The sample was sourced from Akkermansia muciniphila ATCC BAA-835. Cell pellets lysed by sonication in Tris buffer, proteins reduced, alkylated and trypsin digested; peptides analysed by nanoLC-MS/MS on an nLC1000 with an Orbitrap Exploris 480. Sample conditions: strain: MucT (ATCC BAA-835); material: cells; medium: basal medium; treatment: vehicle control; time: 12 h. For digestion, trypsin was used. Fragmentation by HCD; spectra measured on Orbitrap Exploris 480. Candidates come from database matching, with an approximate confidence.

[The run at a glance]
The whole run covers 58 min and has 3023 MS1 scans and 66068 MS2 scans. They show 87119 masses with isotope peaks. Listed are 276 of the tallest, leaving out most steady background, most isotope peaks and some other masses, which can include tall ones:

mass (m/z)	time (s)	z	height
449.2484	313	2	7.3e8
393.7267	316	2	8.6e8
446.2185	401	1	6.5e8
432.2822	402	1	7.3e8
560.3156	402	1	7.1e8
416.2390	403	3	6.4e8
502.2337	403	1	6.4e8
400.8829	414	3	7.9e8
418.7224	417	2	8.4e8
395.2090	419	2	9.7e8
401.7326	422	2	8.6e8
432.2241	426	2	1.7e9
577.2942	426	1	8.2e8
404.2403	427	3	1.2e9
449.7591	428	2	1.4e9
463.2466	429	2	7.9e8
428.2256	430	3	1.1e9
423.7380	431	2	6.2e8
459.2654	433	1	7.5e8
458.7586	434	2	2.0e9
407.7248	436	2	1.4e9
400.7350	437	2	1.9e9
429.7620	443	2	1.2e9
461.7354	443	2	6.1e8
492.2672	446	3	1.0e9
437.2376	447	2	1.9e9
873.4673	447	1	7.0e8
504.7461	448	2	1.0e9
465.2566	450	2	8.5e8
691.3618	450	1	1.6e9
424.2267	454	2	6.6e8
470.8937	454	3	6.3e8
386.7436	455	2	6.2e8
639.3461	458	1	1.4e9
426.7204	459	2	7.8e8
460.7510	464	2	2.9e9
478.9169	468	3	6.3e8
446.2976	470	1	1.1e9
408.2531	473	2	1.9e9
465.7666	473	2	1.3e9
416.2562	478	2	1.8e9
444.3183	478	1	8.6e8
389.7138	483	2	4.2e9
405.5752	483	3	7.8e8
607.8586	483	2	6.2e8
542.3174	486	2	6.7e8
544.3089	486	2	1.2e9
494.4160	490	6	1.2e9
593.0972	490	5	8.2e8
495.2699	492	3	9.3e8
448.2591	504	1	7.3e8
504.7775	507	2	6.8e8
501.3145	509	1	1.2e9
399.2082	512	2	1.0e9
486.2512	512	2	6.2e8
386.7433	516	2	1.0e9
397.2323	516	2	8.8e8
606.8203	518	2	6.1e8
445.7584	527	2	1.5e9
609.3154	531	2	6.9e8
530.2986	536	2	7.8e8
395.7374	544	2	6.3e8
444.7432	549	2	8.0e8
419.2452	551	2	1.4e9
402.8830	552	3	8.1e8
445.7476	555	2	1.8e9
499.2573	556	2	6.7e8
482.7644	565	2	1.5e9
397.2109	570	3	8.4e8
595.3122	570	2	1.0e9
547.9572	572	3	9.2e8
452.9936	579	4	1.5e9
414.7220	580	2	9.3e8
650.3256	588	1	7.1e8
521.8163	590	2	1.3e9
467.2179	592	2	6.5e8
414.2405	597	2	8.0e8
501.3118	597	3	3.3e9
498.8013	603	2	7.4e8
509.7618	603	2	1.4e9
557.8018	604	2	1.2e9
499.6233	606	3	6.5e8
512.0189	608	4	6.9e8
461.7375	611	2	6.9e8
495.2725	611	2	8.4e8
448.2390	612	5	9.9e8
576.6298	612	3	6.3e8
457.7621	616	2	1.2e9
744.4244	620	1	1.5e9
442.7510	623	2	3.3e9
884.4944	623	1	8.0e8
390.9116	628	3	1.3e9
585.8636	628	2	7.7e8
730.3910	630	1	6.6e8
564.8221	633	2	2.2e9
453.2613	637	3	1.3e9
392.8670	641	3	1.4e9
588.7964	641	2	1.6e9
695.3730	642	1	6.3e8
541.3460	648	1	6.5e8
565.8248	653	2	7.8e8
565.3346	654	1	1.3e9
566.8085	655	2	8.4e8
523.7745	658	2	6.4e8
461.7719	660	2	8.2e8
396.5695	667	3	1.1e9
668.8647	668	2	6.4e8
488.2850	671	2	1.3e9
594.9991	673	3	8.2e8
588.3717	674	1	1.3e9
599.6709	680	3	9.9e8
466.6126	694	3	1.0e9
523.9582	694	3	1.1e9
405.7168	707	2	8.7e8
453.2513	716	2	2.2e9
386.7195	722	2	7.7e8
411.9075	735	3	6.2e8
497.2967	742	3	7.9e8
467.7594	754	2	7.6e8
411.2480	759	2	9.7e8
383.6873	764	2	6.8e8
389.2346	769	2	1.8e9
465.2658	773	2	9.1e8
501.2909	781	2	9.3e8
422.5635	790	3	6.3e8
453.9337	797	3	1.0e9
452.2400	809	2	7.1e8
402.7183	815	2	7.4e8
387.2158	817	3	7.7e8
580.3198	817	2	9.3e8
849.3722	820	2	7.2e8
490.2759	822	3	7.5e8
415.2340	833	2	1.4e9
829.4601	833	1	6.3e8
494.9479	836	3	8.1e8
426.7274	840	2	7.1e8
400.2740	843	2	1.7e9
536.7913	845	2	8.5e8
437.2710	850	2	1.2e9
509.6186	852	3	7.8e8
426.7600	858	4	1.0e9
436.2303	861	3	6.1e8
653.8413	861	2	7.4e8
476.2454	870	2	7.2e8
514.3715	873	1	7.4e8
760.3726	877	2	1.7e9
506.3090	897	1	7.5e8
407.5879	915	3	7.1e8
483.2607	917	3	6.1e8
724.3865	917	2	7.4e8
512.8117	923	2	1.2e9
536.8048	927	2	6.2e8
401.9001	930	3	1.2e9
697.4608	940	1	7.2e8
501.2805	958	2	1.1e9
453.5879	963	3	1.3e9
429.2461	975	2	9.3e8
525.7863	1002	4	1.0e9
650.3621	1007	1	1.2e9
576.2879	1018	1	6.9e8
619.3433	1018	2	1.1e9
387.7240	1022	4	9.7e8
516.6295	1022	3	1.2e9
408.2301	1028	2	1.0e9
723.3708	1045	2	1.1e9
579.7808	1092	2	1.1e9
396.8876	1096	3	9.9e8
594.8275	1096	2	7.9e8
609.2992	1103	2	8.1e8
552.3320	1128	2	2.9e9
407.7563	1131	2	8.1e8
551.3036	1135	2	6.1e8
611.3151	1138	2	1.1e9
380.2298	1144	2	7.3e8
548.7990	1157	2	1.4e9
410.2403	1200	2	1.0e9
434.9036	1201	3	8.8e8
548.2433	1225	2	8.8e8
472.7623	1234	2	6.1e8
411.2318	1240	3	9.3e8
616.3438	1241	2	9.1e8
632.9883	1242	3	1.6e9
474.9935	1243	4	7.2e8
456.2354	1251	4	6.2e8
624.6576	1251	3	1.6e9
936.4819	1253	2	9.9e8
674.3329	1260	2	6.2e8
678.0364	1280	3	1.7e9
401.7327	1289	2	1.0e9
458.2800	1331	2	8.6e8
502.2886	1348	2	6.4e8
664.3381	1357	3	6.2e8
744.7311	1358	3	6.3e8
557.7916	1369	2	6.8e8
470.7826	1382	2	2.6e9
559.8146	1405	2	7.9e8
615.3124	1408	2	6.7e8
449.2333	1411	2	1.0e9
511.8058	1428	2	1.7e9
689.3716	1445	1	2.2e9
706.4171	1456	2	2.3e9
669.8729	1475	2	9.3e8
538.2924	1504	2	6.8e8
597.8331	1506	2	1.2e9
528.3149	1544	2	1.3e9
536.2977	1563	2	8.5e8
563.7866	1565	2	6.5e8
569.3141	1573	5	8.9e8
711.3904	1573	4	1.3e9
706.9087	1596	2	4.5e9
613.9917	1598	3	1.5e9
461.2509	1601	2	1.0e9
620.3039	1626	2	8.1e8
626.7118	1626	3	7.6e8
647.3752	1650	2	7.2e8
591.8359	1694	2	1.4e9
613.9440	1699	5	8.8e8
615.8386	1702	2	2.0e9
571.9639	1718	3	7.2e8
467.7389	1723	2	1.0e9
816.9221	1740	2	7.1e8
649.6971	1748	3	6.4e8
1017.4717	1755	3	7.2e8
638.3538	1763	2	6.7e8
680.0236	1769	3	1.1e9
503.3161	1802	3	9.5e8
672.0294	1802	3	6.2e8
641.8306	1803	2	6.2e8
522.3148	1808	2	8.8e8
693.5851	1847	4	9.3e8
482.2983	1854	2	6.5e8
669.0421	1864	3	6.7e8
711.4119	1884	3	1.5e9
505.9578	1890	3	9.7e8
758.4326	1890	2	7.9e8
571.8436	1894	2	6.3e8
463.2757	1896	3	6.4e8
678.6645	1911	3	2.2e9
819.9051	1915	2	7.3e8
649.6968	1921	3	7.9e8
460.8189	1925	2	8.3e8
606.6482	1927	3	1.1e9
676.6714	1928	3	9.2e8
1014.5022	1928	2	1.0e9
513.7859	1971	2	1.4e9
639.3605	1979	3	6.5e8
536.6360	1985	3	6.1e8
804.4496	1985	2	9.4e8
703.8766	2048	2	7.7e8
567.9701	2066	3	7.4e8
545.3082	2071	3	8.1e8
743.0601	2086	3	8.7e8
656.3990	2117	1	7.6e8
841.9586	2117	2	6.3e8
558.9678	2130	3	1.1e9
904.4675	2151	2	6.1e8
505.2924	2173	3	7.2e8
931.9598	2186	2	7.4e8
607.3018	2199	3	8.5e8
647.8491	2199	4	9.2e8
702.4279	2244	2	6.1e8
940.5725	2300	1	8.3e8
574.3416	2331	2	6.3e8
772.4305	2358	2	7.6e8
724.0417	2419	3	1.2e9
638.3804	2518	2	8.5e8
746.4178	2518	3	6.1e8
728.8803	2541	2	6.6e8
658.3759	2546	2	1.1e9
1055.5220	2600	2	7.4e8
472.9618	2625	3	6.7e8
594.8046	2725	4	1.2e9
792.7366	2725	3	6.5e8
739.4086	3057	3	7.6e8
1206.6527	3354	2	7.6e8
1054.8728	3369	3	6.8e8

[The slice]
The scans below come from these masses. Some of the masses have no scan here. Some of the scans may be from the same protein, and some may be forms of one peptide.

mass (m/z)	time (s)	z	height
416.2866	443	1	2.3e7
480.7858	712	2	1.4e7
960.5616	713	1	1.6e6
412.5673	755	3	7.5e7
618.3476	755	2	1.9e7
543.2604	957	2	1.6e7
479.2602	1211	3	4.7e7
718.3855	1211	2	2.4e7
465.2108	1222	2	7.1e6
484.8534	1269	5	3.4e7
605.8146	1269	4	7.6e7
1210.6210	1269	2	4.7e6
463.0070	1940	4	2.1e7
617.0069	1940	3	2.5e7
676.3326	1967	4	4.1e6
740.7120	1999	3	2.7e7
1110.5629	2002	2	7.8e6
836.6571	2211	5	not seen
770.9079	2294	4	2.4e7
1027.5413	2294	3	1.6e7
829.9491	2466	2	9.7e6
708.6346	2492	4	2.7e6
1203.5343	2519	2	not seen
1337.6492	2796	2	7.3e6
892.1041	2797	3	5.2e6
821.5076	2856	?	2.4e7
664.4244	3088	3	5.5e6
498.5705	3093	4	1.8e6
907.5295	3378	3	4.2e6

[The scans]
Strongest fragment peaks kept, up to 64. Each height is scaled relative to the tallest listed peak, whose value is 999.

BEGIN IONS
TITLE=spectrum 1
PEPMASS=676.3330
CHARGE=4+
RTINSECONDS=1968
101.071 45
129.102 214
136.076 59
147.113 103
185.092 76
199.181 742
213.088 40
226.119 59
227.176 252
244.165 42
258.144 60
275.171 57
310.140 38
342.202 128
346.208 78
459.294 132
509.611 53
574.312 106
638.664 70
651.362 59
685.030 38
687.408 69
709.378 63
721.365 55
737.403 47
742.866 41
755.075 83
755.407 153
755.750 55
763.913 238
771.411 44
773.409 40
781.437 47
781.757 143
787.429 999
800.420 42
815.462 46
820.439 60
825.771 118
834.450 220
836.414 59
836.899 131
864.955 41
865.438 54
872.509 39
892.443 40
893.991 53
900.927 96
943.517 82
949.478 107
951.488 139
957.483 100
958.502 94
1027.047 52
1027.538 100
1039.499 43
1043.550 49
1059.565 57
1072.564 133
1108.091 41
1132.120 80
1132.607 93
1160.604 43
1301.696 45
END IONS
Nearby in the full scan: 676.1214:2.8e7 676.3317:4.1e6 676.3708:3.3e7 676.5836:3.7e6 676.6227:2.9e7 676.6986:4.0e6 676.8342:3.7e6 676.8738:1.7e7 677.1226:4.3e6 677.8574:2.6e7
Possible identities:
#1 ETGPAGLYLQGMGVDRKDFNSFGSR: weak
Fragment ions: 101.071 is imm. Q; 136.076 is imm. Y; 213.088 is b2-H2O; 742.866 is y13(2+); 836.899 is y15(2+); 900.927 is y16(2+); 957.483 is y17(2+); 1039.499 is y9-H2O
Apparently also in the isolation window: LLDPPLHEFLPQTKEQQLDLAQK, 4+, precursor 676.12. Ions: 147.113 is y1; 227.176 is b2; 275.171 is y2; 342.202 is b3; 346.208 is y3; 459.294 is y4; 687.408 is y6; 815.462 is y7; 943.517 is y8; 1072.564 is y9

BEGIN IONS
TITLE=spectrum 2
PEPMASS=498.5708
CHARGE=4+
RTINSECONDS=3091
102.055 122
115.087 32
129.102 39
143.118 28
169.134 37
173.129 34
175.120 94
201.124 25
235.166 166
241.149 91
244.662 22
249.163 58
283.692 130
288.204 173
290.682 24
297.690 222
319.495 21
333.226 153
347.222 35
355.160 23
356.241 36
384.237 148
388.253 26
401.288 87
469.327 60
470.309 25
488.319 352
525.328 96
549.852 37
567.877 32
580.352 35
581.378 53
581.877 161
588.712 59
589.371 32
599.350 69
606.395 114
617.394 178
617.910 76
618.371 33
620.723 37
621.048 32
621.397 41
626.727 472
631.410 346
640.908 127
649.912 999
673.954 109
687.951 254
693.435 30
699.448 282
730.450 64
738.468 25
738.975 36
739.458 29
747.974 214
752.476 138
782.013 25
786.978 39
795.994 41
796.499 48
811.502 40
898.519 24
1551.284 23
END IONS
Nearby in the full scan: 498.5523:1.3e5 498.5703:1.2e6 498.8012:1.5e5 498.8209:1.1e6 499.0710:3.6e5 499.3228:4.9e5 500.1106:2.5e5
Possible identities:
#1 LNRLPVSIRIVLESLLR: very strong
Fragment ions: 102.055 is imm. E; 173.129 is SI-CO internal; 175.120 is y1; 201.124 is SI internal; 244.662 is y4(2+); 249.163 is b4(2+); 288.204 is y2; 297.690 is b5(2+); 347.222 is b6(2+); 356.241 is a3; 384.237 is b3; 388.253 is b10(3+); 401.288 is y3; 470.309 is y4-H2O; 488.319 is y4; 525.328 is b9(2+); 549.852 is y9(2+); 581.877 is b10(2+); 588.712 is y15(3+); 599.350 is y5-H2O; 606.395 is y10(2+); 626.727 is y16(3+); 631.410 is b11(2+); 640.908 is y11-H2O(2+); 649.912 is y11(2+); 687.951 is b12(2+); 693.435 is b6; 699.448 is y12(2+); 730.450 is y6; 738.975 is y13-H2O(2+); 739.458 is y13-NH3(2+); 747.974 is y13(2+); 752.476 is b13(2+); 786.978 is b14-H2O(2+); 795.994 is b14(2+); 796.499 is b14(2+) isotope; 811.502 is y7-H2O

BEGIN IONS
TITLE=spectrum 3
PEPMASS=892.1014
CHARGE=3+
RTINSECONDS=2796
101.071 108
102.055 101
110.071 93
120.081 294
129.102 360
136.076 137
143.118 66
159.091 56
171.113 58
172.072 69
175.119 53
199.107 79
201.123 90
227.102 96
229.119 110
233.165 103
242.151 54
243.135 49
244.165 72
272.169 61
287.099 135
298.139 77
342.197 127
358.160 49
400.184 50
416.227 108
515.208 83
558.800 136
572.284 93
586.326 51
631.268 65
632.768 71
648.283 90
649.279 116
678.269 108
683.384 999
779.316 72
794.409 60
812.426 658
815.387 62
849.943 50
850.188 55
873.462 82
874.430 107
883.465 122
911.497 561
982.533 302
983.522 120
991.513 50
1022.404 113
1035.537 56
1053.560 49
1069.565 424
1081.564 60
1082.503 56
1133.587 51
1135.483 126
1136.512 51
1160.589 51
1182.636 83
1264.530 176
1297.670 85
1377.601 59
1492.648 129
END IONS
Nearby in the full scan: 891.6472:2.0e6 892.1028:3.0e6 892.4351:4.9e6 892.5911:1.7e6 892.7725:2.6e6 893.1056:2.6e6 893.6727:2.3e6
Possible identities:
#1 NGDLDYTDQLELDLSAVEPAVSGPR: very strong
Fragment ions: 101.071 is imm. Q; 102.055 is imm. E; 136.076 is imm. Y; 143.118 is AV-CO internal; 171.113 is AV internal; 172.072 is b2; 175.119 is y1; 199.107 is EP-CO internal; 201.123 is LS internal; 227.102 is EP internal; 229.119 is DL internal; 242.151 is QL internal; 243.135 is LE internal; 272.169 is y2; 287.099 is b3; 298.139 is EPA internal; 342.197 is y7(2+); 358.160 is ELD internal; 400.184 is b4; 416.227 is y4; 515.208 is b5; 586.326 is y6; 678.269 is b6; 683.384 is y7; 779.316 is b7; 794.409 is y8-H2O; 812.426 is y8; 911.497 is y9; 982.533 is y10; 1022.404 is b9; 1069.565 is y11; 1135.483 is b10; 1182.636 is y12; 1264.530 is b11; 1297.670 is y13; 1377.601 is b12; 1492.648 is b13

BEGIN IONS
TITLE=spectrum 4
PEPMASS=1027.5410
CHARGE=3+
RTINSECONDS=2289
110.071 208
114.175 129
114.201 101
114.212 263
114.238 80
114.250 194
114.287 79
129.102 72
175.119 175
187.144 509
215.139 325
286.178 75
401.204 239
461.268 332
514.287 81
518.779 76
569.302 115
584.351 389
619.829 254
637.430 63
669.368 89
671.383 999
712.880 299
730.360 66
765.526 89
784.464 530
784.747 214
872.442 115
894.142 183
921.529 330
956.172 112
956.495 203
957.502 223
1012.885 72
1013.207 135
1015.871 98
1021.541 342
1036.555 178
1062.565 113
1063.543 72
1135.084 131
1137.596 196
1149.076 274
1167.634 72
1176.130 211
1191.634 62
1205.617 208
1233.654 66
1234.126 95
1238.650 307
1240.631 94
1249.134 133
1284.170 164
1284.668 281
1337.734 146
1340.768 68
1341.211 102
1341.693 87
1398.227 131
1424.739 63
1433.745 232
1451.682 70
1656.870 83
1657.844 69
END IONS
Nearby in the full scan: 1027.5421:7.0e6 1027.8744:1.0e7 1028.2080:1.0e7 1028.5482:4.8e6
Possible identities:
#1 TLADITDARPLGIFGDSVTTDHISPAGAIR: very strong
Fragment ions: 110.071 is imm. H; 175.119 is y1; 187.144 is a2; 215.139 is b2; 286.178 is b3; 401.204 is b4; 461.268 is y9(2+); 514.287 is b5; 518.779 is y10(2+); 569.302 is y11(2+); 584.351 is y6; 619.829 is y12(2+); 669.368 is b13(2+); 671.383 is y7; 712.880 is y14(2+); 730.360 is b7; 784.464 is y8; 872.442 is b17(2+); 921.529 is y9; 957.502 is b9; 1021.541 is prec-H2O(3+); 1036.555 is y10; 1062.565 is y21(2+); 1137.596 is y11; 1149.076 is b22(2+); 1167.634 is b11; 1176.130 is y23(2+); 1205.617 is b23(2+); 1233.654 is y24(2+); 1238.650 is y12; 1240.631 is b24-NH3(2+); 1249.134 is b24(2+); 1284.170 is y25(2+); 1284.668 is y25(2+) isotope; 1337.734 is b13; 1398.227 is y27(2+); 1424.739 is y14; 1433.745 is y28(2+); 1656.870 is b16

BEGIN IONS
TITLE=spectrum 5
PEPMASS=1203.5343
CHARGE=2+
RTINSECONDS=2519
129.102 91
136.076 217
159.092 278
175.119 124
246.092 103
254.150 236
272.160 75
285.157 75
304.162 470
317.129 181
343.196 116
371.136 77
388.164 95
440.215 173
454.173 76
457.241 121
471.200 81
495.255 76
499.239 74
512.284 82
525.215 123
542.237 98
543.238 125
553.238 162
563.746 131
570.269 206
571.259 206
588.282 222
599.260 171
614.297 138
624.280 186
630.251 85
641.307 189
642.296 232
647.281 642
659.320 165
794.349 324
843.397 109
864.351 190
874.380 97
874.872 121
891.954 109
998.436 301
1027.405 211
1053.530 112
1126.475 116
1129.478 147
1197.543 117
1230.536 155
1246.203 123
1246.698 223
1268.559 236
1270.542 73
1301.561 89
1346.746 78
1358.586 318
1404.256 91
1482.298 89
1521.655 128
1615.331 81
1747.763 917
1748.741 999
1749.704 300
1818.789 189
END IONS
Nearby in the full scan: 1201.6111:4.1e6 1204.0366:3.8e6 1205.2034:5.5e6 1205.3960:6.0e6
Possible identities:
#1 ATVANMAPEYGATMGFFPMDER: very strong
Fragment ions: 136.076 is imm. Y; 175.119 is y1; 246.092 is NM internal; 254.150 is b3-H2O; 272.160 is b3; 285.157 is VAN internal; 304.162 is y2; 317.129 is ANM internal; 343.196 is b4; 388.164 is ANMA internal; 440.215 is b5-NH3; 457.241 is b5; 570.269 is b6-H2O; 571.259 is b6-NH3; 588.282 is b6; 630.251 is y5-NH3; 641.307 is b7-H2O; 642.296 is b7-NH3; 647.281 is y5; 659.320 is b7; 794.349 is y6; 874.380 is y15(2+); 998.436 is y8; 1129.478 is y9; 1230.536 is y10; 1301.561 is y11; 1358.586 is y12; 1521.655 is y13; 1747.763 is y15; 1818.789 is y16

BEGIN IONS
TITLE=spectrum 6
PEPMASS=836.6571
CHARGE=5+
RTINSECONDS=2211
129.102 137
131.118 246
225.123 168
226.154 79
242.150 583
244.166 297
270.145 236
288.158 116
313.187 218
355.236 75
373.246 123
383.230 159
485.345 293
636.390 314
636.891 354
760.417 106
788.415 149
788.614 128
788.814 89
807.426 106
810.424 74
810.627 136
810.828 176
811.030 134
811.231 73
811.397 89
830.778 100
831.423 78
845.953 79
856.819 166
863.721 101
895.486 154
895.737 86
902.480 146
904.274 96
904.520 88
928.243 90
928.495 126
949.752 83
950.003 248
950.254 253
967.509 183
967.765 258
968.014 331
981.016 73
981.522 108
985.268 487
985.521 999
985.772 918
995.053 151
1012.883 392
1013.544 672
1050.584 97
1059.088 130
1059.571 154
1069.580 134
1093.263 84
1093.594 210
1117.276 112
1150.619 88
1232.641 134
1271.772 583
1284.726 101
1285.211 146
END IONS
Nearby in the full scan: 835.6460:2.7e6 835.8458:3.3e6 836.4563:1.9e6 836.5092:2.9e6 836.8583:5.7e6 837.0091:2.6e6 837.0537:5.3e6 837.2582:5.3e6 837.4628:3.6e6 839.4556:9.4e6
Possible identities:
#1 IQAASMQTAAGIPKQDPQLIKGKLANGLTYFIRPNAEPK: strong
Fragment ions: 129.102 is y1-H2O; 225.123 is b2-NH3; 226.154 is y2-H2O; 242.150 is b2; 244.166 is y2; 313.187 is b3; 810.424 is y14(2+); 845.953 is y15(2+); 856.819 is y23(3+); 902.480 is y16(2+); 995.053 is y18(2+); 1012.883 is y27(3+); 1050.584 is y28(3+); 1059.088 is y19(2+); 1069.580 is y29(3+); 1093.263 is y30(3+); 1093.594 is y30(3+) isotope; 1150.619 is y32(3+); 1284.726 is y23(2+)

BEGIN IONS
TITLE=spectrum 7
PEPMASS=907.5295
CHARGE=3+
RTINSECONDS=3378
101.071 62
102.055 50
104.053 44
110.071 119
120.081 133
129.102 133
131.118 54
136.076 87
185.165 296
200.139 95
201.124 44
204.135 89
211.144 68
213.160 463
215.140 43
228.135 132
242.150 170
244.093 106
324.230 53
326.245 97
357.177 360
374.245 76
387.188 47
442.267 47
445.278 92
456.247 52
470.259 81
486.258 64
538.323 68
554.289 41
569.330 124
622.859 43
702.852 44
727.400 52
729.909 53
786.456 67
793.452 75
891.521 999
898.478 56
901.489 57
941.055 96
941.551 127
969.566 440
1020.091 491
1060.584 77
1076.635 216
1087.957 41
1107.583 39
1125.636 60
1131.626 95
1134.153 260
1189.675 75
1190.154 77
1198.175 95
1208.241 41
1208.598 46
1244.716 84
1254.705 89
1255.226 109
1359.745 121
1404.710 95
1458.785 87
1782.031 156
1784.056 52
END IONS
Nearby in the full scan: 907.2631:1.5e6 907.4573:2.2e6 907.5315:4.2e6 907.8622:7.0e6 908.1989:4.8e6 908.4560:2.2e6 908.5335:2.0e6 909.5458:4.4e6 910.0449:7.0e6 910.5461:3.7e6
Possible identities:
#1 IVLQDLTGVPLLVDLAAMRSAVAGLGK: very strong
Fragment ions: 101.071 is imm. Q; 104.053 is imm. M; 129.102 is y1-H2O; 185.165 is a2; 204.135 is y2; 211.144 is PL internal; 213.160 is b2; 215.140 is LT internal; 228.135 is VAG internal; 242.150 is LQ internal; 244.093 is QD internal; 324.230 is PLL internal; 326.245 is b3; 357.177 is LQD internal; 374.245 is y4; 387.188 is DLTG internal; 445.278 is y5; 456.247 is VLQD internal; 470.259 is LQDL internal; 538.323 is PLLVD internal; 569.330 is b5; 622.859 is y13(2+); 729.909 is y15(2+); 786.456 is y16(2+); 891.521 is y18(2+); 941.055 is y19(2+); 941.551 is y19(2+) isotope; 969.566 is y20(2+); 1020.091 is y21(2+); 1060.584 is y11; 1076.635 is y22(2+); 1125.636 is y23-NH3(2+); 1131.626 is y12; 1134.153 is y23(2+); 1189.675 is y24-NH3(2+); 1198.175 is y24(2+); 1244.716 is y13; 1254.705 is y25(2+); 1359.745 is y14; 1782.031 is y18

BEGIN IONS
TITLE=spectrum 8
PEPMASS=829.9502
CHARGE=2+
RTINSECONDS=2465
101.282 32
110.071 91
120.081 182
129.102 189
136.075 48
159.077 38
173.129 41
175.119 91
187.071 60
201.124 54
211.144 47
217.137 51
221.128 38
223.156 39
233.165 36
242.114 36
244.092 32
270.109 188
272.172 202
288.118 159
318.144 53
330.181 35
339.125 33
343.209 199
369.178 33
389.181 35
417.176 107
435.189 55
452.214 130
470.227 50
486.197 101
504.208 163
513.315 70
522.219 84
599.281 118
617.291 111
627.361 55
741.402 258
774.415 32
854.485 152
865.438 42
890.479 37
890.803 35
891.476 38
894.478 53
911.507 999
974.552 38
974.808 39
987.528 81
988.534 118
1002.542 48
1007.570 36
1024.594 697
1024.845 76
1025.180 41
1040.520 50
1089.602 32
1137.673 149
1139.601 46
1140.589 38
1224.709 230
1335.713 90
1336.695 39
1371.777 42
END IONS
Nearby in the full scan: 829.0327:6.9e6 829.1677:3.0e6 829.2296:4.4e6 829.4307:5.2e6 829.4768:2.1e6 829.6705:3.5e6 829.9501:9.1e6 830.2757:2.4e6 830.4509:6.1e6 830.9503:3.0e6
Possible identities:
#1 DATFSILGLNNGIAPR: very strong
Fragment ions: 120.081 is imm. F; 159.077 is a2; 173.129 is SI-CO internal; 175.119 is y1; 187.071 is b2; 201.124 is SI internal; 270.109 is b3-H2O; 272.172 is y2; 288.118 is b3; 343.209 is y3; 417.176 is b4-H2O; 435.189 is b4; 504.208 is b5-H2O; 513.315 is y5; 522.219 is b5; 617.291 is b6-H2O; 627.361 is y6; 741.402 is y7; 854.485 is y8; 894.478 is y9-NH3; 911.507 is y9; 1007.570 is y10-NH3; 1024.594 is y10; 1137.673 is y11; 1224.709 is y12; 1371.777 is y13

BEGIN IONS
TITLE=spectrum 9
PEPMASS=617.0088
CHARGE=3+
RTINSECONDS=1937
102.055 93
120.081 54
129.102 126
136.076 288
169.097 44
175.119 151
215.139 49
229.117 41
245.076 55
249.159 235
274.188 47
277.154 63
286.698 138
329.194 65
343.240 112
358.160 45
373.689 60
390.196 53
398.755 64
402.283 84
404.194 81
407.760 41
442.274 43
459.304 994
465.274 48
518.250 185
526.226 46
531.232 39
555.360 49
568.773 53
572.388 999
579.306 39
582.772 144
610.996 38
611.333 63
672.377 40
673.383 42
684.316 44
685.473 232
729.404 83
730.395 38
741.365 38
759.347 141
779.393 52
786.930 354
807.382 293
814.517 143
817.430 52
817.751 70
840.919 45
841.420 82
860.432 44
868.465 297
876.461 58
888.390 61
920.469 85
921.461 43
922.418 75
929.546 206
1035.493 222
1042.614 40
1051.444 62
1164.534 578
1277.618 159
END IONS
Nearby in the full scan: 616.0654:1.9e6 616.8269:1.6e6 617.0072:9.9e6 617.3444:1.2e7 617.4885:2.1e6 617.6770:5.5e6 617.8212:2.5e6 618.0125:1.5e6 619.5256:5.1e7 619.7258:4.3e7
Possible identities:
#1 ILLLFDVDFEINKNR: weak
#2 IAVDLEIIRTEGFASSK: very weak
The evidence is split between these peptides.
Fragment ions (top candidate): 102.055 is imm. E; 120.081 is imm. F; 175.119 is y1; 611.333 is prec-NH3(3+); 814.517 is b7; 868.465 is y14(2+); 929.546 is b8

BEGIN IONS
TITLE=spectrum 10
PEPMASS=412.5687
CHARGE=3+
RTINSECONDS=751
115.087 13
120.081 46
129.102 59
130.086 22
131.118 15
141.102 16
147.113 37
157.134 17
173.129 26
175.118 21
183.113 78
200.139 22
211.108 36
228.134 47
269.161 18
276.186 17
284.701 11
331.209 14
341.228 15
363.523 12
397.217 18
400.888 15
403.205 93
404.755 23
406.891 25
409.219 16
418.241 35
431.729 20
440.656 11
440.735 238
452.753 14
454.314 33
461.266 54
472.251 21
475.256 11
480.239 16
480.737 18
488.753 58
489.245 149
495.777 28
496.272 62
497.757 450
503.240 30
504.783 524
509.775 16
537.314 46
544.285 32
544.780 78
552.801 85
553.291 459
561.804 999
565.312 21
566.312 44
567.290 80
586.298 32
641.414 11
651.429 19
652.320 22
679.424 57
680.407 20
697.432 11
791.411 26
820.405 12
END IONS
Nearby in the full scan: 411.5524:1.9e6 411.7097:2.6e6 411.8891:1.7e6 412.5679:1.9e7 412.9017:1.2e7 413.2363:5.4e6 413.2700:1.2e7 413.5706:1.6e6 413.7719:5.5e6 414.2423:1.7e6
Possible identities:
#1 LNSIRDSFRK: very strong
Fragment ions: 120.081 is imm. F; 129.102 is y1-H2O; 130.086 is y1-NH3; 147.113 is y1; 200.139 is a2; 211.108 is b2-NH3; 228.134 is b2; 269.161 is y4(2+); 406.891 is prec-NH3(3+); 452.753 is y7-NH3(2+); 461.266 is y7(2+); 472.251 is SIRD internal; 495.777 is y8-H2O(2+); 496.272 is y8-NH3(2+); 504.783 is y8(2+); 537.314 is y4; 552.801 is y9-H2O(2+); 553.291 is y9-NH3(2+); 561.804 is y9(2+); 791.411 is y6-NH3

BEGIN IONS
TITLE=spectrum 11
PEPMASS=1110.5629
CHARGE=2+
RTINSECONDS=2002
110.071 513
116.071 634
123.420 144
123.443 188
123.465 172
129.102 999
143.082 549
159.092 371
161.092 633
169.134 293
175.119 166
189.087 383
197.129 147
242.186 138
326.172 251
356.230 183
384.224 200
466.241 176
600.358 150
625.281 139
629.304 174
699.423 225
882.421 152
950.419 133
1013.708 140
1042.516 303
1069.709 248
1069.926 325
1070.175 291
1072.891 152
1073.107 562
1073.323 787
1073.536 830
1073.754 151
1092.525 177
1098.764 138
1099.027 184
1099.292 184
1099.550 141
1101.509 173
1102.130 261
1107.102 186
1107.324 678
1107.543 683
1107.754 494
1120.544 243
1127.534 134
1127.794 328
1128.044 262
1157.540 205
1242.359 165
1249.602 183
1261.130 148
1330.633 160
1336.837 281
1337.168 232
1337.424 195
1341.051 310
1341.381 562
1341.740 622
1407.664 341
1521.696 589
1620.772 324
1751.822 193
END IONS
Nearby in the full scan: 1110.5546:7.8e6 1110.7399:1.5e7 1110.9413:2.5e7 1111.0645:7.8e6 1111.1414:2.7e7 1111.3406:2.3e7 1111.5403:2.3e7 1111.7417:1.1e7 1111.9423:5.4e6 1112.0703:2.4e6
Possible identities:
#1 IKNLMVNGTEGGYTLYFGSR: very strong
Fragment ions: 175.119 is y1; 242.186 is b2; 356.230 is b3; 466.241 is y4; 600.358 is b5; 629.304 is y5; 699.423 is b6; 1120.544 is y10; 1249.602 is y11; 1407.664 is y13; 1521.696 is y14; 1620.772 is y15; 1751.822 is y16

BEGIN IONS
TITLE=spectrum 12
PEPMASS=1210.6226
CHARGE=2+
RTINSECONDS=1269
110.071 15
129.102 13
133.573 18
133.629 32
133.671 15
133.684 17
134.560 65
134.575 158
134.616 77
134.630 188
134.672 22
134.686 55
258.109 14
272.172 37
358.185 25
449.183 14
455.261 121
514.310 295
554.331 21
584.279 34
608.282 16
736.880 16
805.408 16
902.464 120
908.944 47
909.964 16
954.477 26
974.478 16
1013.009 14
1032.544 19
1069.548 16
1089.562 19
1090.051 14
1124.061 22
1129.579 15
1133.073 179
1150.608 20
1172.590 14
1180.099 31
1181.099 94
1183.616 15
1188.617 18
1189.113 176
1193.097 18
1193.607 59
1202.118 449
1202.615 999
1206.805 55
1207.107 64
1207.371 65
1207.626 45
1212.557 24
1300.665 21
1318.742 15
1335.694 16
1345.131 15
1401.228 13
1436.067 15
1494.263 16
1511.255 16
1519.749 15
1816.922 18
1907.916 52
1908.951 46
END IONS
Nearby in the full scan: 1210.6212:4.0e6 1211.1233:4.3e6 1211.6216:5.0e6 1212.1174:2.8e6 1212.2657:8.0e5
Possible identities:
#1 SRNPEAYRELYTITPDKNPR: strong
Fragment ions: 272.172 is y2; 358.185 is b3; 514.310 is y4; 584.279 is b5; 974.478 is b8; 1202.118 is prec-NH3(2+); 1202.615 is prec-NH3(2+) isotope

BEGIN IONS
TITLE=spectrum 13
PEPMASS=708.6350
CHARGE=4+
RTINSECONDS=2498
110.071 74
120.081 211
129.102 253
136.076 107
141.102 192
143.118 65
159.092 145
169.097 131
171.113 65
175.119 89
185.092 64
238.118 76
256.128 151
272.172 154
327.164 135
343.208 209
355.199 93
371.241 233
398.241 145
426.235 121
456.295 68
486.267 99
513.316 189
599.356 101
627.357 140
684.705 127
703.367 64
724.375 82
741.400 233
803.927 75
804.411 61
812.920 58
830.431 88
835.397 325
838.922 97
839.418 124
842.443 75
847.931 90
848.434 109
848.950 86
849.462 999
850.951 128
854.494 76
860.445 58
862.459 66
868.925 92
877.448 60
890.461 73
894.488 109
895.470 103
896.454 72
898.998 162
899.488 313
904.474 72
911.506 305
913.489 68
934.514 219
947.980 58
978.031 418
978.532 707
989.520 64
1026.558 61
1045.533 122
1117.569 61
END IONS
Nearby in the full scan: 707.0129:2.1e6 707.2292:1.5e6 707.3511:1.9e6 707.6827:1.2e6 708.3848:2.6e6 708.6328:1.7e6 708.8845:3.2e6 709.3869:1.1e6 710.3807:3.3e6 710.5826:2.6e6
Against scan 8, the neutral mass is about 1172.63 Da heavier. Shared peaks include scan 8's y1, y2, y3, y5, y6, y7, y8 and y9.
Possible identities:
#1 ADYDRITPLKDATFSILGLNNGIAPR: very strong
Fragment ions: 120.081 is imm. F; 136.076 is imm. Y; 175.119 is y1; 272.172 is y2; 343.208 is y3; 398.241 is LGLN internal; 456.295 is y4; 513.316 is y5; 627.357 is y6; 724.375 is y7-NH3; 741.400 is y7; 804.411 is b14(2+); 830.431 is b23(3+); 835.397 is b7; 838.922 is b15-H2O(2+); 839.418 is b15-NH3(2+); 847.931 is b15(2+); 848.434 is b15(2+) isotope; 854.494 is y8; 894.488 is y9-NH3; 895.470 is b16-H2O(2+); 904.474 is b16(2+); 911.506 is y9; 989.520 is b18(2+); 1045.533 is b9
Apparently also in the isolation window: APSAVPLRVDFAGGWLDVPR, 3+, precursor 708.39. Ions: 169.097 is b2; 256.128 is b3; 371.241 is y3; 426.235 is b5; 486.267 is y4; 599.356 is y5

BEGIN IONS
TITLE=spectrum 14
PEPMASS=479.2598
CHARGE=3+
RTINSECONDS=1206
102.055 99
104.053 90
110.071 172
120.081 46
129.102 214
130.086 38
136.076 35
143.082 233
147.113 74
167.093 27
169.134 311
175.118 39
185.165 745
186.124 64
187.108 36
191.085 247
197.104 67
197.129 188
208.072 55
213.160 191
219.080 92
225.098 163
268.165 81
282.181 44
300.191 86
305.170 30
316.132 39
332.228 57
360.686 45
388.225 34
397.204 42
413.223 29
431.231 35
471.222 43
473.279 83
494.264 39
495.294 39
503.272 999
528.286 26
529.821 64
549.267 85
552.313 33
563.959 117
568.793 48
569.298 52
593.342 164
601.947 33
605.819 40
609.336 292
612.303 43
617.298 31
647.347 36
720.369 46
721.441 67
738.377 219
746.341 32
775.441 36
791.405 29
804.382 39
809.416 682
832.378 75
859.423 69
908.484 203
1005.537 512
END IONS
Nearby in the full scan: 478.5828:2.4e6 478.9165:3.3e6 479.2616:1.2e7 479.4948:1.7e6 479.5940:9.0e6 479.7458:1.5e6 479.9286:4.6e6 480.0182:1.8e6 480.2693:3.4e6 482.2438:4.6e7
Possible identities:
#1 LVSMPVAEGGYGKK: very strong
Fragment ions: 102.055 is imm. E; 104.053 is imm. M; 129.102 is y1-H2O; 130.086 is y1-NH3; 136.076 is imm. Y; 147.113 is y1; 169.134 is PV-CO internal; 185.165 is a2; 186.124 is GK internal; 187.108 is VS internal; 191.085 is SM-CO internal; 197.129 is PV internal; 213.160 is b2; 219.080 is SM internal; 268.165 is PVA internal; 282.181 is b3-H2O; 300.191 is b3; 305.170 is y6(2+); 316.132 is SMP internal; 332.228 is y3; 360.686 is y7-H2O(2+); 413.223 is b4-H2O; 431.231 is b4; 494.264 is y10-H2O(2+); 495.294 is y4; 503.272 is y10(2+); 528.286 is b5; 552.313 is y5; 568.793 is y11(2+); 569.298 is y11(2+) isotope; 609.336 is y6; 612.303 is y12(2+); 720.369 is y7-H2O; 738.377 is y7; 791.405 is y8-H2O; 809.416 is y8; 908.484 is y9; 1005.537 is y10

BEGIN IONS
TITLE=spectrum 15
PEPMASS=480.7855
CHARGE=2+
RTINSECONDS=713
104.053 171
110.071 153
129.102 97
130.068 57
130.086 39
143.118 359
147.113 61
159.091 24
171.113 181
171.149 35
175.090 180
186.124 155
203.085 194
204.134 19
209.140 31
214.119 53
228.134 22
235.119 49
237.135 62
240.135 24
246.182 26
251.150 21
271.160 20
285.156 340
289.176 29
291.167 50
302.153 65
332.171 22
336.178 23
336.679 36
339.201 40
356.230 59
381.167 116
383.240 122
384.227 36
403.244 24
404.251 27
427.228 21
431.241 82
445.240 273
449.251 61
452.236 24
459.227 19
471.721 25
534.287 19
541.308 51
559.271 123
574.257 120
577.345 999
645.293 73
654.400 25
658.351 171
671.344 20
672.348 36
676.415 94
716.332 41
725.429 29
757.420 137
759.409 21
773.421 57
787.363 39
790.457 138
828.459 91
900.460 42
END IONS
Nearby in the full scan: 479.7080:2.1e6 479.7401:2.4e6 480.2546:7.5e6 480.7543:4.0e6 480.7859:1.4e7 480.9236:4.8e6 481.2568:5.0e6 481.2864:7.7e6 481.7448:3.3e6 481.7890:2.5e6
Possible identities:
#1 GLNVPPHVK: very strong
Fragment ions: 110.071 is imm. H; 129.102 is y1-H2O; 130.086 is y1-NH3; 143.118 is a2; 147.113 is y1; 171.113 is b2; 186.124 is NV-CO internal; 209.140 is HV-CO internal; 214.119 is NV internal; 228.134 is LN internal; 235.119 is PH internal; 237.135 is HV internal; 246.182 is y2; 285.156 is b3; 289.176 is y5(2+); 332.171 is PPH internal; 356.230 is a4; 383.240 is y3; 384.227 is b4; 431.241 is VPPH internal; 577.345 is y5; 676.415 is y6; 790.457 is y7

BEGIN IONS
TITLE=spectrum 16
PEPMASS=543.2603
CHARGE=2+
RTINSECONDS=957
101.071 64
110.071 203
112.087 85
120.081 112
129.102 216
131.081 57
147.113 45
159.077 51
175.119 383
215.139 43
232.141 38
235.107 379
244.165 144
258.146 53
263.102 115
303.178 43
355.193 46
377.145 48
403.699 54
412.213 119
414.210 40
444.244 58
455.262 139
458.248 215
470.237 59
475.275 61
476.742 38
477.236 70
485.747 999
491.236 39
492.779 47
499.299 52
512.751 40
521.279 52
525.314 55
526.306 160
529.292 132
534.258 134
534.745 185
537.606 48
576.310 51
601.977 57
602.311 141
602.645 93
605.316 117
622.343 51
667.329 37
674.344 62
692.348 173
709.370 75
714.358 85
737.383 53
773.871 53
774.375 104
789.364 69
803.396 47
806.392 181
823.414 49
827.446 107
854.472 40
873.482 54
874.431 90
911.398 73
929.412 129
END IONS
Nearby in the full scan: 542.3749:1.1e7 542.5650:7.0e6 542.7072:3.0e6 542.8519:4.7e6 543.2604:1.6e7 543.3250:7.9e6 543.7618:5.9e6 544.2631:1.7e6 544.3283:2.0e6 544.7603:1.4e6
Possible identities:
#1 DFNSFGSRR: very strong
Fragment ions: 112.087 is imm. R-NH3; 120.081 is imm. F; 175.119 is y1; 235.107 is a2; 263.102 is b2; 355.193 is y6(2+); 377.145 is b3; 403.699 is y7-NH3(2+); 412.213 is y7(2+); 458.248 is y4-NH3; 475.275 is y4; 476.742 is y8-H2O(2+); 477.236 is y8-NH3(2+); 485.747 is y8(2+); 534.258 is prec-H2O(2+); 534.745 is prec-NH3(2+); 605.316 is y5-NH3; 622.343 is y5; 692.348 is y6-NH3; 709.370 is y6; 806.392 is y7-NH3; 823.414 is y7; 911.398 is b8

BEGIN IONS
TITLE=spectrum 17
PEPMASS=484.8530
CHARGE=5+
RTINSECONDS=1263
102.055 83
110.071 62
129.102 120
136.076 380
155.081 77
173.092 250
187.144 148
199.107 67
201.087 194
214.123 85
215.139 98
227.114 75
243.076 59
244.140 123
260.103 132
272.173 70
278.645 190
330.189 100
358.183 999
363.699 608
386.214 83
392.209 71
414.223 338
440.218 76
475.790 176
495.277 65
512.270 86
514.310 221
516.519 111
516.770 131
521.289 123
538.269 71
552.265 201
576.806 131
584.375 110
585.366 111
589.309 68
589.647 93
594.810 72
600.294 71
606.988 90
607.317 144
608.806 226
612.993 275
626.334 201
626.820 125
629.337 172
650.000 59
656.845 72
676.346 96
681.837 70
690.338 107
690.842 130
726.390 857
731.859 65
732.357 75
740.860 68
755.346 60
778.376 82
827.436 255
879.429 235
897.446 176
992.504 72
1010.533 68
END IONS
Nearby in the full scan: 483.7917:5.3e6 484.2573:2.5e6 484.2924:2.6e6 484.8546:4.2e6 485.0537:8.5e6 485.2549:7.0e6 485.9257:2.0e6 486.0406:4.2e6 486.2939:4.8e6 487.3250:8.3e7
The same neutral mass as scan 12, at another charge and at about the same time. The peaks in common include scan 12's b3, y2 and y4.
Possible identities:
#1 SRNPEAYRELYTITPDKNPR: very strong
Fragment ions: 102.055 is imm. E; 136.076 is imm. Y; 173.092 is EA-CO internal; 187.144 is TI-CO internal; 199.107 is TP internal; 201.087 is EA internal; 215.139 is TI internal; 227.114 is b2-NH3; 244.140 is b2; 272.173 is y2; 330.189 is a3; 358.183 is b3; 363.699 is y6(2+); 386.214 is y3; 414.223 is y7(2+); 514.310 is y4; 521.289 is y9(2+); 552.265 is b9(2+); 589.309 is y14(3+); 589.647 is y14(3+) isotope; 600.294 is b10-NH3(2+); 608.806 is b10(2+); 612.993 is y15(3+); 629.337 is y5; 690.338 is b11(2+); 690.842 is b11(2+) isotope; 726.390 is y6; 731.859 is b12-H2O(2+); 732.357 is b12-NH3(2+); 740.860 is b12(2+); 827.436 is y7

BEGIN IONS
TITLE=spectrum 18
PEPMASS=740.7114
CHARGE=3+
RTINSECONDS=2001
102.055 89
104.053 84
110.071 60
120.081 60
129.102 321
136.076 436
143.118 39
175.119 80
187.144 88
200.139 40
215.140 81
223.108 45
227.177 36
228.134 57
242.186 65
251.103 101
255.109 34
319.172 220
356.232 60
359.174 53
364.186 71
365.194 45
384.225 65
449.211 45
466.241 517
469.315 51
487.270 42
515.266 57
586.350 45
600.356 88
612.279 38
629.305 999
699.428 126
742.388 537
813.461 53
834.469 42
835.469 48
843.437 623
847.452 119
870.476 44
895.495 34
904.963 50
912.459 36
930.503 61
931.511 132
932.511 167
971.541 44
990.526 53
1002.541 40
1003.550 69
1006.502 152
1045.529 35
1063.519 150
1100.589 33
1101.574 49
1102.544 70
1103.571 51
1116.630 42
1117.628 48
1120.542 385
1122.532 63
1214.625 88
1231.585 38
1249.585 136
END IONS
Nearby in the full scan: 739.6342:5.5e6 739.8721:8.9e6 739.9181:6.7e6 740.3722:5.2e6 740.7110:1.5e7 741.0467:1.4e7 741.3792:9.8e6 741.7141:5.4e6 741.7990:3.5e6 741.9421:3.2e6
Same neutral mass as scan 11, in a different charge state and at about the same time. The peaks in common include scan 11's b3, b5, b6, y1, y4, y5, y10 and y11.
Possible identities:
#1 IKNLMVNGTEGGYTLYFGSR: very strong
Fragment ions: 102.055 is imm. E; 104.053 is imm. M; 120.081 is imm. F; 136.076 is imm. Y; 175.119 is y1; 187.144 is TL-CO internal; 200.139 is NL-CO internal; 215.140 is TL internal; 228.134 is NL internal; 242.186 is b2; 319.172 is y3; 356.232 is b3; 359.174 is NLM internal; 449.211 is y4-NH3; 466.241 is y4; 469.315 is b4; 487.270 is KNLM internal; 600.356 is b5; 612.279 is y5-NH3; 629.305 is y5; 699.428 is b6; 742.388 is y6; 813.461 is b7; 843.437 is y7; 870.476 is b8; 971.541 is b9; 1006.502 is y8; 1063.519 is y9; 1100.589 is b10; 1102.544 is y10-H2O; 1120.542 is y10; 1214.625 is b12; 1231.585 is y11-H2O; 1249.585 is y11

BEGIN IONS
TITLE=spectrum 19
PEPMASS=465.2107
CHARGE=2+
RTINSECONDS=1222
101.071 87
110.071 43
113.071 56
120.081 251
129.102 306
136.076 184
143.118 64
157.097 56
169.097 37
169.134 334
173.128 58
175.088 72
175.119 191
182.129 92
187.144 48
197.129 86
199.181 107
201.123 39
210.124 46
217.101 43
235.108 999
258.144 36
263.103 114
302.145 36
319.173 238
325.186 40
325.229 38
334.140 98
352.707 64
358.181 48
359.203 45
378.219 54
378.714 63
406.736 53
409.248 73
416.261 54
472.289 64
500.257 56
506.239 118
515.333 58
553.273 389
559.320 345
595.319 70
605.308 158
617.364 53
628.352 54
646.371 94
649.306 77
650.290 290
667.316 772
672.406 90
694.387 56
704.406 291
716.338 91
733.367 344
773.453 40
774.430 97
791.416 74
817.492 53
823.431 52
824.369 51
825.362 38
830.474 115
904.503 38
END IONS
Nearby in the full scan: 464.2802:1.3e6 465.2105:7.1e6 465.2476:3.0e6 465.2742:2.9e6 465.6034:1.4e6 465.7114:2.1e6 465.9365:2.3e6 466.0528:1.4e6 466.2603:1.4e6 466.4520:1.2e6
Against scan 16, this peptide measures about 156.10 Da lighter. Shared peaks include that scan's b2 and y1. Moved by the same mass: that scan's y4 to 319.173 (y3 here), y6 to 553.273 (y5 here), y7 to 667.316 (y6 here).
Possible identities:
#1 DFNSFGSR: very strong
Fragment ions: 120.081 is imm. F; 175.119 is y1; 235.108 is a2; 263.103 is b2; 302.145 is y3-NH3; 319.173 is y3; 553.273 is y5; 649.306 is y6-H2O; 650.290 is y6-NH3; 667.316 is y6
Apparently also in the isolation window: VGTISLSPR, 2+, precursor 465.27. Ions: 157.097 is b2; 258.144 is b3; 359.203 is y3; 472.289 is y4; 559.320 is y5; 672.406 is y6; 773.453 is y7; 830.474 is y8

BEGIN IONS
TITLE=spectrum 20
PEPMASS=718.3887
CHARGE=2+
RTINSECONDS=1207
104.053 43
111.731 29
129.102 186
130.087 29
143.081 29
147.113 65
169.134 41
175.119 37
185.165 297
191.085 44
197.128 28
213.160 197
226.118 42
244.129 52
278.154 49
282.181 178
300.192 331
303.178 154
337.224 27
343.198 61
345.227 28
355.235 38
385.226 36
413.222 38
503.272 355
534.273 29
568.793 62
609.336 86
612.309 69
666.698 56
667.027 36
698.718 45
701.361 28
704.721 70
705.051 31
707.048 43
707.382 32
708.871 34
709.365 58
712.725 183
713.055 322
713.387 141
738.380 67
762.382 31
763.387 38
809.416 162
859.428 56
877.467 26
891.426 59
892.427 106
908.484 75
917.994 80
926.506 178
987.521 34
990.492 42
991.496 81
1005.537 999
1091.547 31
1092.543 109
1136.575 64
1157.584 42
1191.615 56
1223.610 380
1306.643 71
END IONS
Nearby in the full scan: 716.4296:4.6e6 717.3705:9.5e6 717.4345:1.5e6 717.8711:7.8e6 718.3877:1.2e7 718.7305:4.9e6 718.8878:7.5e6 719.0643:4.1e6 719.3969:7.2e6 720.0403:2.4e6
The same neutral mass as scan 14, in a different charge state and at about the same time. Shared peaks include that scan's y6, y7, y8, y9, y10, y10(2+), y11(2+) and y12(2+).
Possible identities:
#1 LVSMPVAEGGYGKK: very strong
Fragment ions: 104.053 is imm. M; 129.102 is y1-H2O; 130.087 is y1-NH3; 147.113 is y1; 169.134 is PV-CO internal; 185.165 is a2; 197.128 is PV internal; 213.160 is b2; 282.181 is b3-H2O; 300.192 is b3; 413.222 is b4-H2O; 503.272 is y10(2+); 568.793 is y11(2+); 609.336 is y6; 612.309 is y12(2+); 738.380 is y7; 809.416 is y8; 908.484 is y9; 987.521 is y10-H2O; 1005.537 is y10; 1136.575 is y11; 1223.610 is y12
Apparently also in the isolation window: KDVTVEEVNAAMK, 2+, precursor 717.37. Ions: 244.129 is b2; 278.154 is y2; 343.198 is b3; 534.273 is y5; 762.382 is y7; 891.426 is y8; 990.492 is y9; 1091.547 is y10

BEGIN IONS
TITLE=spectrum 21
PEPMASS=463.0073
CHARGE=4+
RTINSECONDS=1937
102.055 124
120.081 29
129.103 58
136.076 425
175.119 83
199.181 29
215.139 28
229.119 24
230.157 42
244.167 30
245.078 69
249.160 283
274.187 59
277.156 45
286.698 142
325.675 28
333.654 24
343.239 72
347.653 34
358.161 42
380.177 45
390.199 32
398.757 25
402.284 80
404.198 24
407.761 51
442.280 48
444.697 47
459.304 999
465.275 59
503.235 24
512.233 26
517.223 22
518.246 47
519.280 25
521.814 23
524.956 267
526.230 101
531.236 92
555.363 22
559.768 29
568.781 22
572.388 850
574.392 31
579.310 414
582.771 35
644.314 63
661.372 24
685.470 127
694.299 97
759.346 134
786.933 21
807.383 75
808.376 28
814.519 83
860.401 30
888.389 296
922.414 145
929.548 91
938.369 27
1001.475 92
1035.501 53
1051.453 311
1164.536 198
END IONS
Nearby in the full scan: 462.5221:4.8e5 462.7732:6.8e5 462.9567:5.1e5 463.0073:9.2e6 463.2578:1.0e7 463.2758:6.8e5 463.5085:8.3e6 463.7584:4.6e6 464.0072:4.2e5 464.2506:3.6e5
Possible identities:
#1 ILLLFDVDFEINKNR: very weak
Fragment ions: 102.055 is imm. E; 120.081 is imm. F; 175.119 is y1; 199.181 is a2; 579.310 is y14(3+); 814.519 is b7; 929.548 is b8

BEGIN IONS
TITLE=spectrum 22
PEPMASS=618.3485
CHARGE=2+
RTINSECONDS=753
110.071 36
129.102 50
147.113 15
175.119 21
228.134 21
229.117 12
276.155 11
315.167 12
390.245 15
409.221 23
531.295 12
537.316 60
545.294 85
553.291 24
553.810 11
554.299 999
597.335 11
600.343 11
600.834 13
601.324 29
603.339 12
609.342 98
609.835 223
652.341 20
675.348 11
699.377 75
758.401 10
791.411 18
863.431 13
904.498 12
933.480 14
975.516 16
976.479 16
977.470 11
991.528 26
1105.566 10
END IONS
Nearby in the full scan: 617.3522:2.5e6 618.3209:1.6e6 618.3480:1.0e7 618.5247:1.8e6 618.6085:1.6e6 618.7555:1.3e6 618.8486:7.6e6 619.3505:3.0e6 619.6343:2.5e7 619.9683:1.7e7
Same neutral mass as scan 10, in a different charge state and at about the same time. The peaks in common include that scan's b2, y1 and y4.
Possible identities:
#1 LNSIRDSFRK: very strong
Fragment ions: 129.102 is y1-H2O; 147.113 is y1; 228.134 is b2; 315.167 is b3; 537.316 is y4; 545.294 is b9(2+); 553.291 is y9-NH3(2+); 609.342 is prec-H2O(2+); 609.835 is prec-NH3(2+); 652.341 is y5; 699.377 is b6; 791.411 is y6-NH3; 904.498 is y7-NH3; 933.480 is b8; 991.528 is y8-NH3; 1105.566 is y9-NH3

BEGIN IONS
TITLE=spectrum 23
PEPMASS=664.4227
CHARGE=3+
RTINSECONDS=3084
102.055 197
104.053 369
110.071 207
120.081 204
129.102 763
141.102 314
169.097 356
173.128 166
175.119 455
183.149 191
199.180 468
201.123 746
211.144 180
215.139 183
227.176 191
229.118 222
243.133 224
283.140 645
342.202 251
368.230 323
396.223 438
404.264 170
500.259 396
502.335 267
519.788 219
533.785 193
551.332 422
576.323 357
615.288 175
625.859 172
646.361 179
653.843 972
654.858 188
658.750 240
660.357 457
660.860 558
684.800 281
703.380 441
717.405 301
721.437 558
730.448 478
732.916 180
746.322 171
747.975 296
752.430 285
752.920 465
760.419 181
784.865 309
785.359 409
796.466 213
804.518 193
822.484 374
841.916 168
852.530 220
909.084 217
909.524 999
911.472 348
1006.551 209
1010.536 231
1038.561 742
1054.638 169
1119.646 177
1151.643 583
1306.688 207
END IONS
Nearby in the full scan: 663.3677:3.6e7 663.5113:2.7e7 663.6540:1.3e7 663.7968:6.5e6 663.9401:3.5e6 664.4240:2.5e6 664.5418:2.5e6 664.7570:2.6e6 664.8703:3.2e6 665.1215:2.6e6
Same neutral mass as scan 2, at another charge and at about the same time. The peaks in common include that scan's y1, y6 and y13(2+).
Possible identities:
#1 LNRLPVSIRIVLESLLR: strong
Fragment ions: 102.055 is imm. E; 175.119 is y1; 658.750 is prec-NH3(3+); 730.448 is y6; 747.975 is y13(2+); 804.518 is y14(2+); 852.530 is b15(2+); 909.084 is b16(2+)

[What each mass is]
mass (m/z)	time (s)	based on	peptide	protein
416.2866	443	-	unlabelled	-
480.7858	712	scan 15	GLNVPPHVK	Aconitate hydratase (B2UQK1)
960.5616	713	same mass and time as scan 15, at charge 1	GLNVPPHVK	Aconitate hydratase (B2UQK1)
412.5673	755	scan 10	LNSIRDSFRK	Aconitate hydratase (B2UQK1)
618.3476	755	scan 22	LNSIRDSFRK	Aconitate hydratase (B2UQK1)
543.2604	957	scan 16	DFNSFGSRR	Aconitate hydratase (B2UQK1)
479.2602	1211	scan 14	LVSMPVAEGGYGKK	Aconitate hydratase (B2UQK1)
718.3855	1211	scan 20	LVSMPVAEGGYGKK	Aconitate hydratase (B2UQK1)
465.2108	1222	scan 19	DFNSFGSR	Aconitate hydratase (B2UQK1)
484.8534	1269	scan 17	SRNPEAYRELYTITPDKNPR	Aconitate hydratase (B2UQK1)
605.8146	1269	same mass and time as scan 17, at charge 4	SRNPEAYRELYTITPDKNPR	Aconitate hydratase (B2UQK1)
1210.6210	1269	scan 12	SRNPEAYRELYTITPDKNPR	Aconitate hydratase (B2UQK1)
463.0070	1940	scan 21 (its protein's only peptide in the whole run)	ILLLFDVDFEINKNR (only a guess)	DUF4062 domain-containing protein (A0A6N2RUG7), if the peptide is right (rests on one peptide)
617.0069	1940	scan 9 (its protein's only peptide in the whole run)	ILLLFDVDFEINKNR (only a guess)	DUF4062 domain-containing protein (A0A6N2RUG7), if the peptide is right (rests on one peptide)
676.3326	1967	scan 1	ETGPAGLYLQGMGVDRKDFNSFGSR (uncertain)	Aconitate hydratase (B2UQK1), if the peptide is right
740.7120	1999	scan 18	IKNLMVNGTEGGYTLYFGSR	Aconitate hydratase (B2UQK1)
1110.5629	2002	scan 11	IKNLMVNGTEGGYTLYFGSR	Aconitate hydratase (B2UQK1)
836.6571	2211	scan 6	IQAASMQTAAGIPKQDPQLIKGKLANGLTYFIRPNAEPK	Insulinase family protein (A0AAP8T9T0)
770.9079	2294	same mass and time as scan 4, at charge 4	TLADITDARPLGIFGDSVTTDHISPAGAIR	Aconitate hydratase (B2UQK1)
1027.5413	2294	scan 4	TLADITDARPLGIFGDSVTTDHISPAGAIR	Aconitate hydratase (B2UQK1)
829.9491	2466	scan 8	DATFSILGLNNGIAPR	Aconitate hydratase (B2UQK1)
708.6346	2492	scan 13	ADYDRITPLKDATFSILGLNNGIAPR	Aconitate hydratase (B2UQK1)
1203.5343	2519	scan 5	ATVANMAPEYGATMGFFPMDER	Aconitate hydratase (B2UQK1)
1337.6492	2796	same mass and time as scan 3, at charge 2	NGDLDYTDQLELDLSAVEPAVSGPR	Aconitate hydratase (B2UQK1)
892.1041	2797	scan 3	NGDLDYTDQLELDLSAVEPAVSGPR	Aconitate hydratase (B2UQK1)
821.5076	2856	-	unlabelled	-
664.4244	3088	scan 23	LNRLPVSIRIVLESLLR	Aconitate hydratase (B2UQK1)
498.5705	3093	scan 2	LNRLPVSIRIVLESLLR	Aconitate hydratase (B2UQK1)
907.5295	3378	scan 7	IVLQDLTGVPLLVDLAAMRSAVAGLGK	Aconitate hydratase (B2UQK1)

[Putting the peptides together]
- Scans 2, 3, 4, 5, 7, 8, 10, 11, 12, 13, 14, 15, 16, 17, 18, 19, 20, 22 and 23: 14 peptides of Aconitate hydratase (Amuc_0904, B2UQK1). These scans cover residues 33-49, 84-110, 295-316, 349-373, 381-404, 468-476, 611-630, 666-695, 713-721, 737-756 and 845-870 of its 917 residues. Scan 1 may belong here too.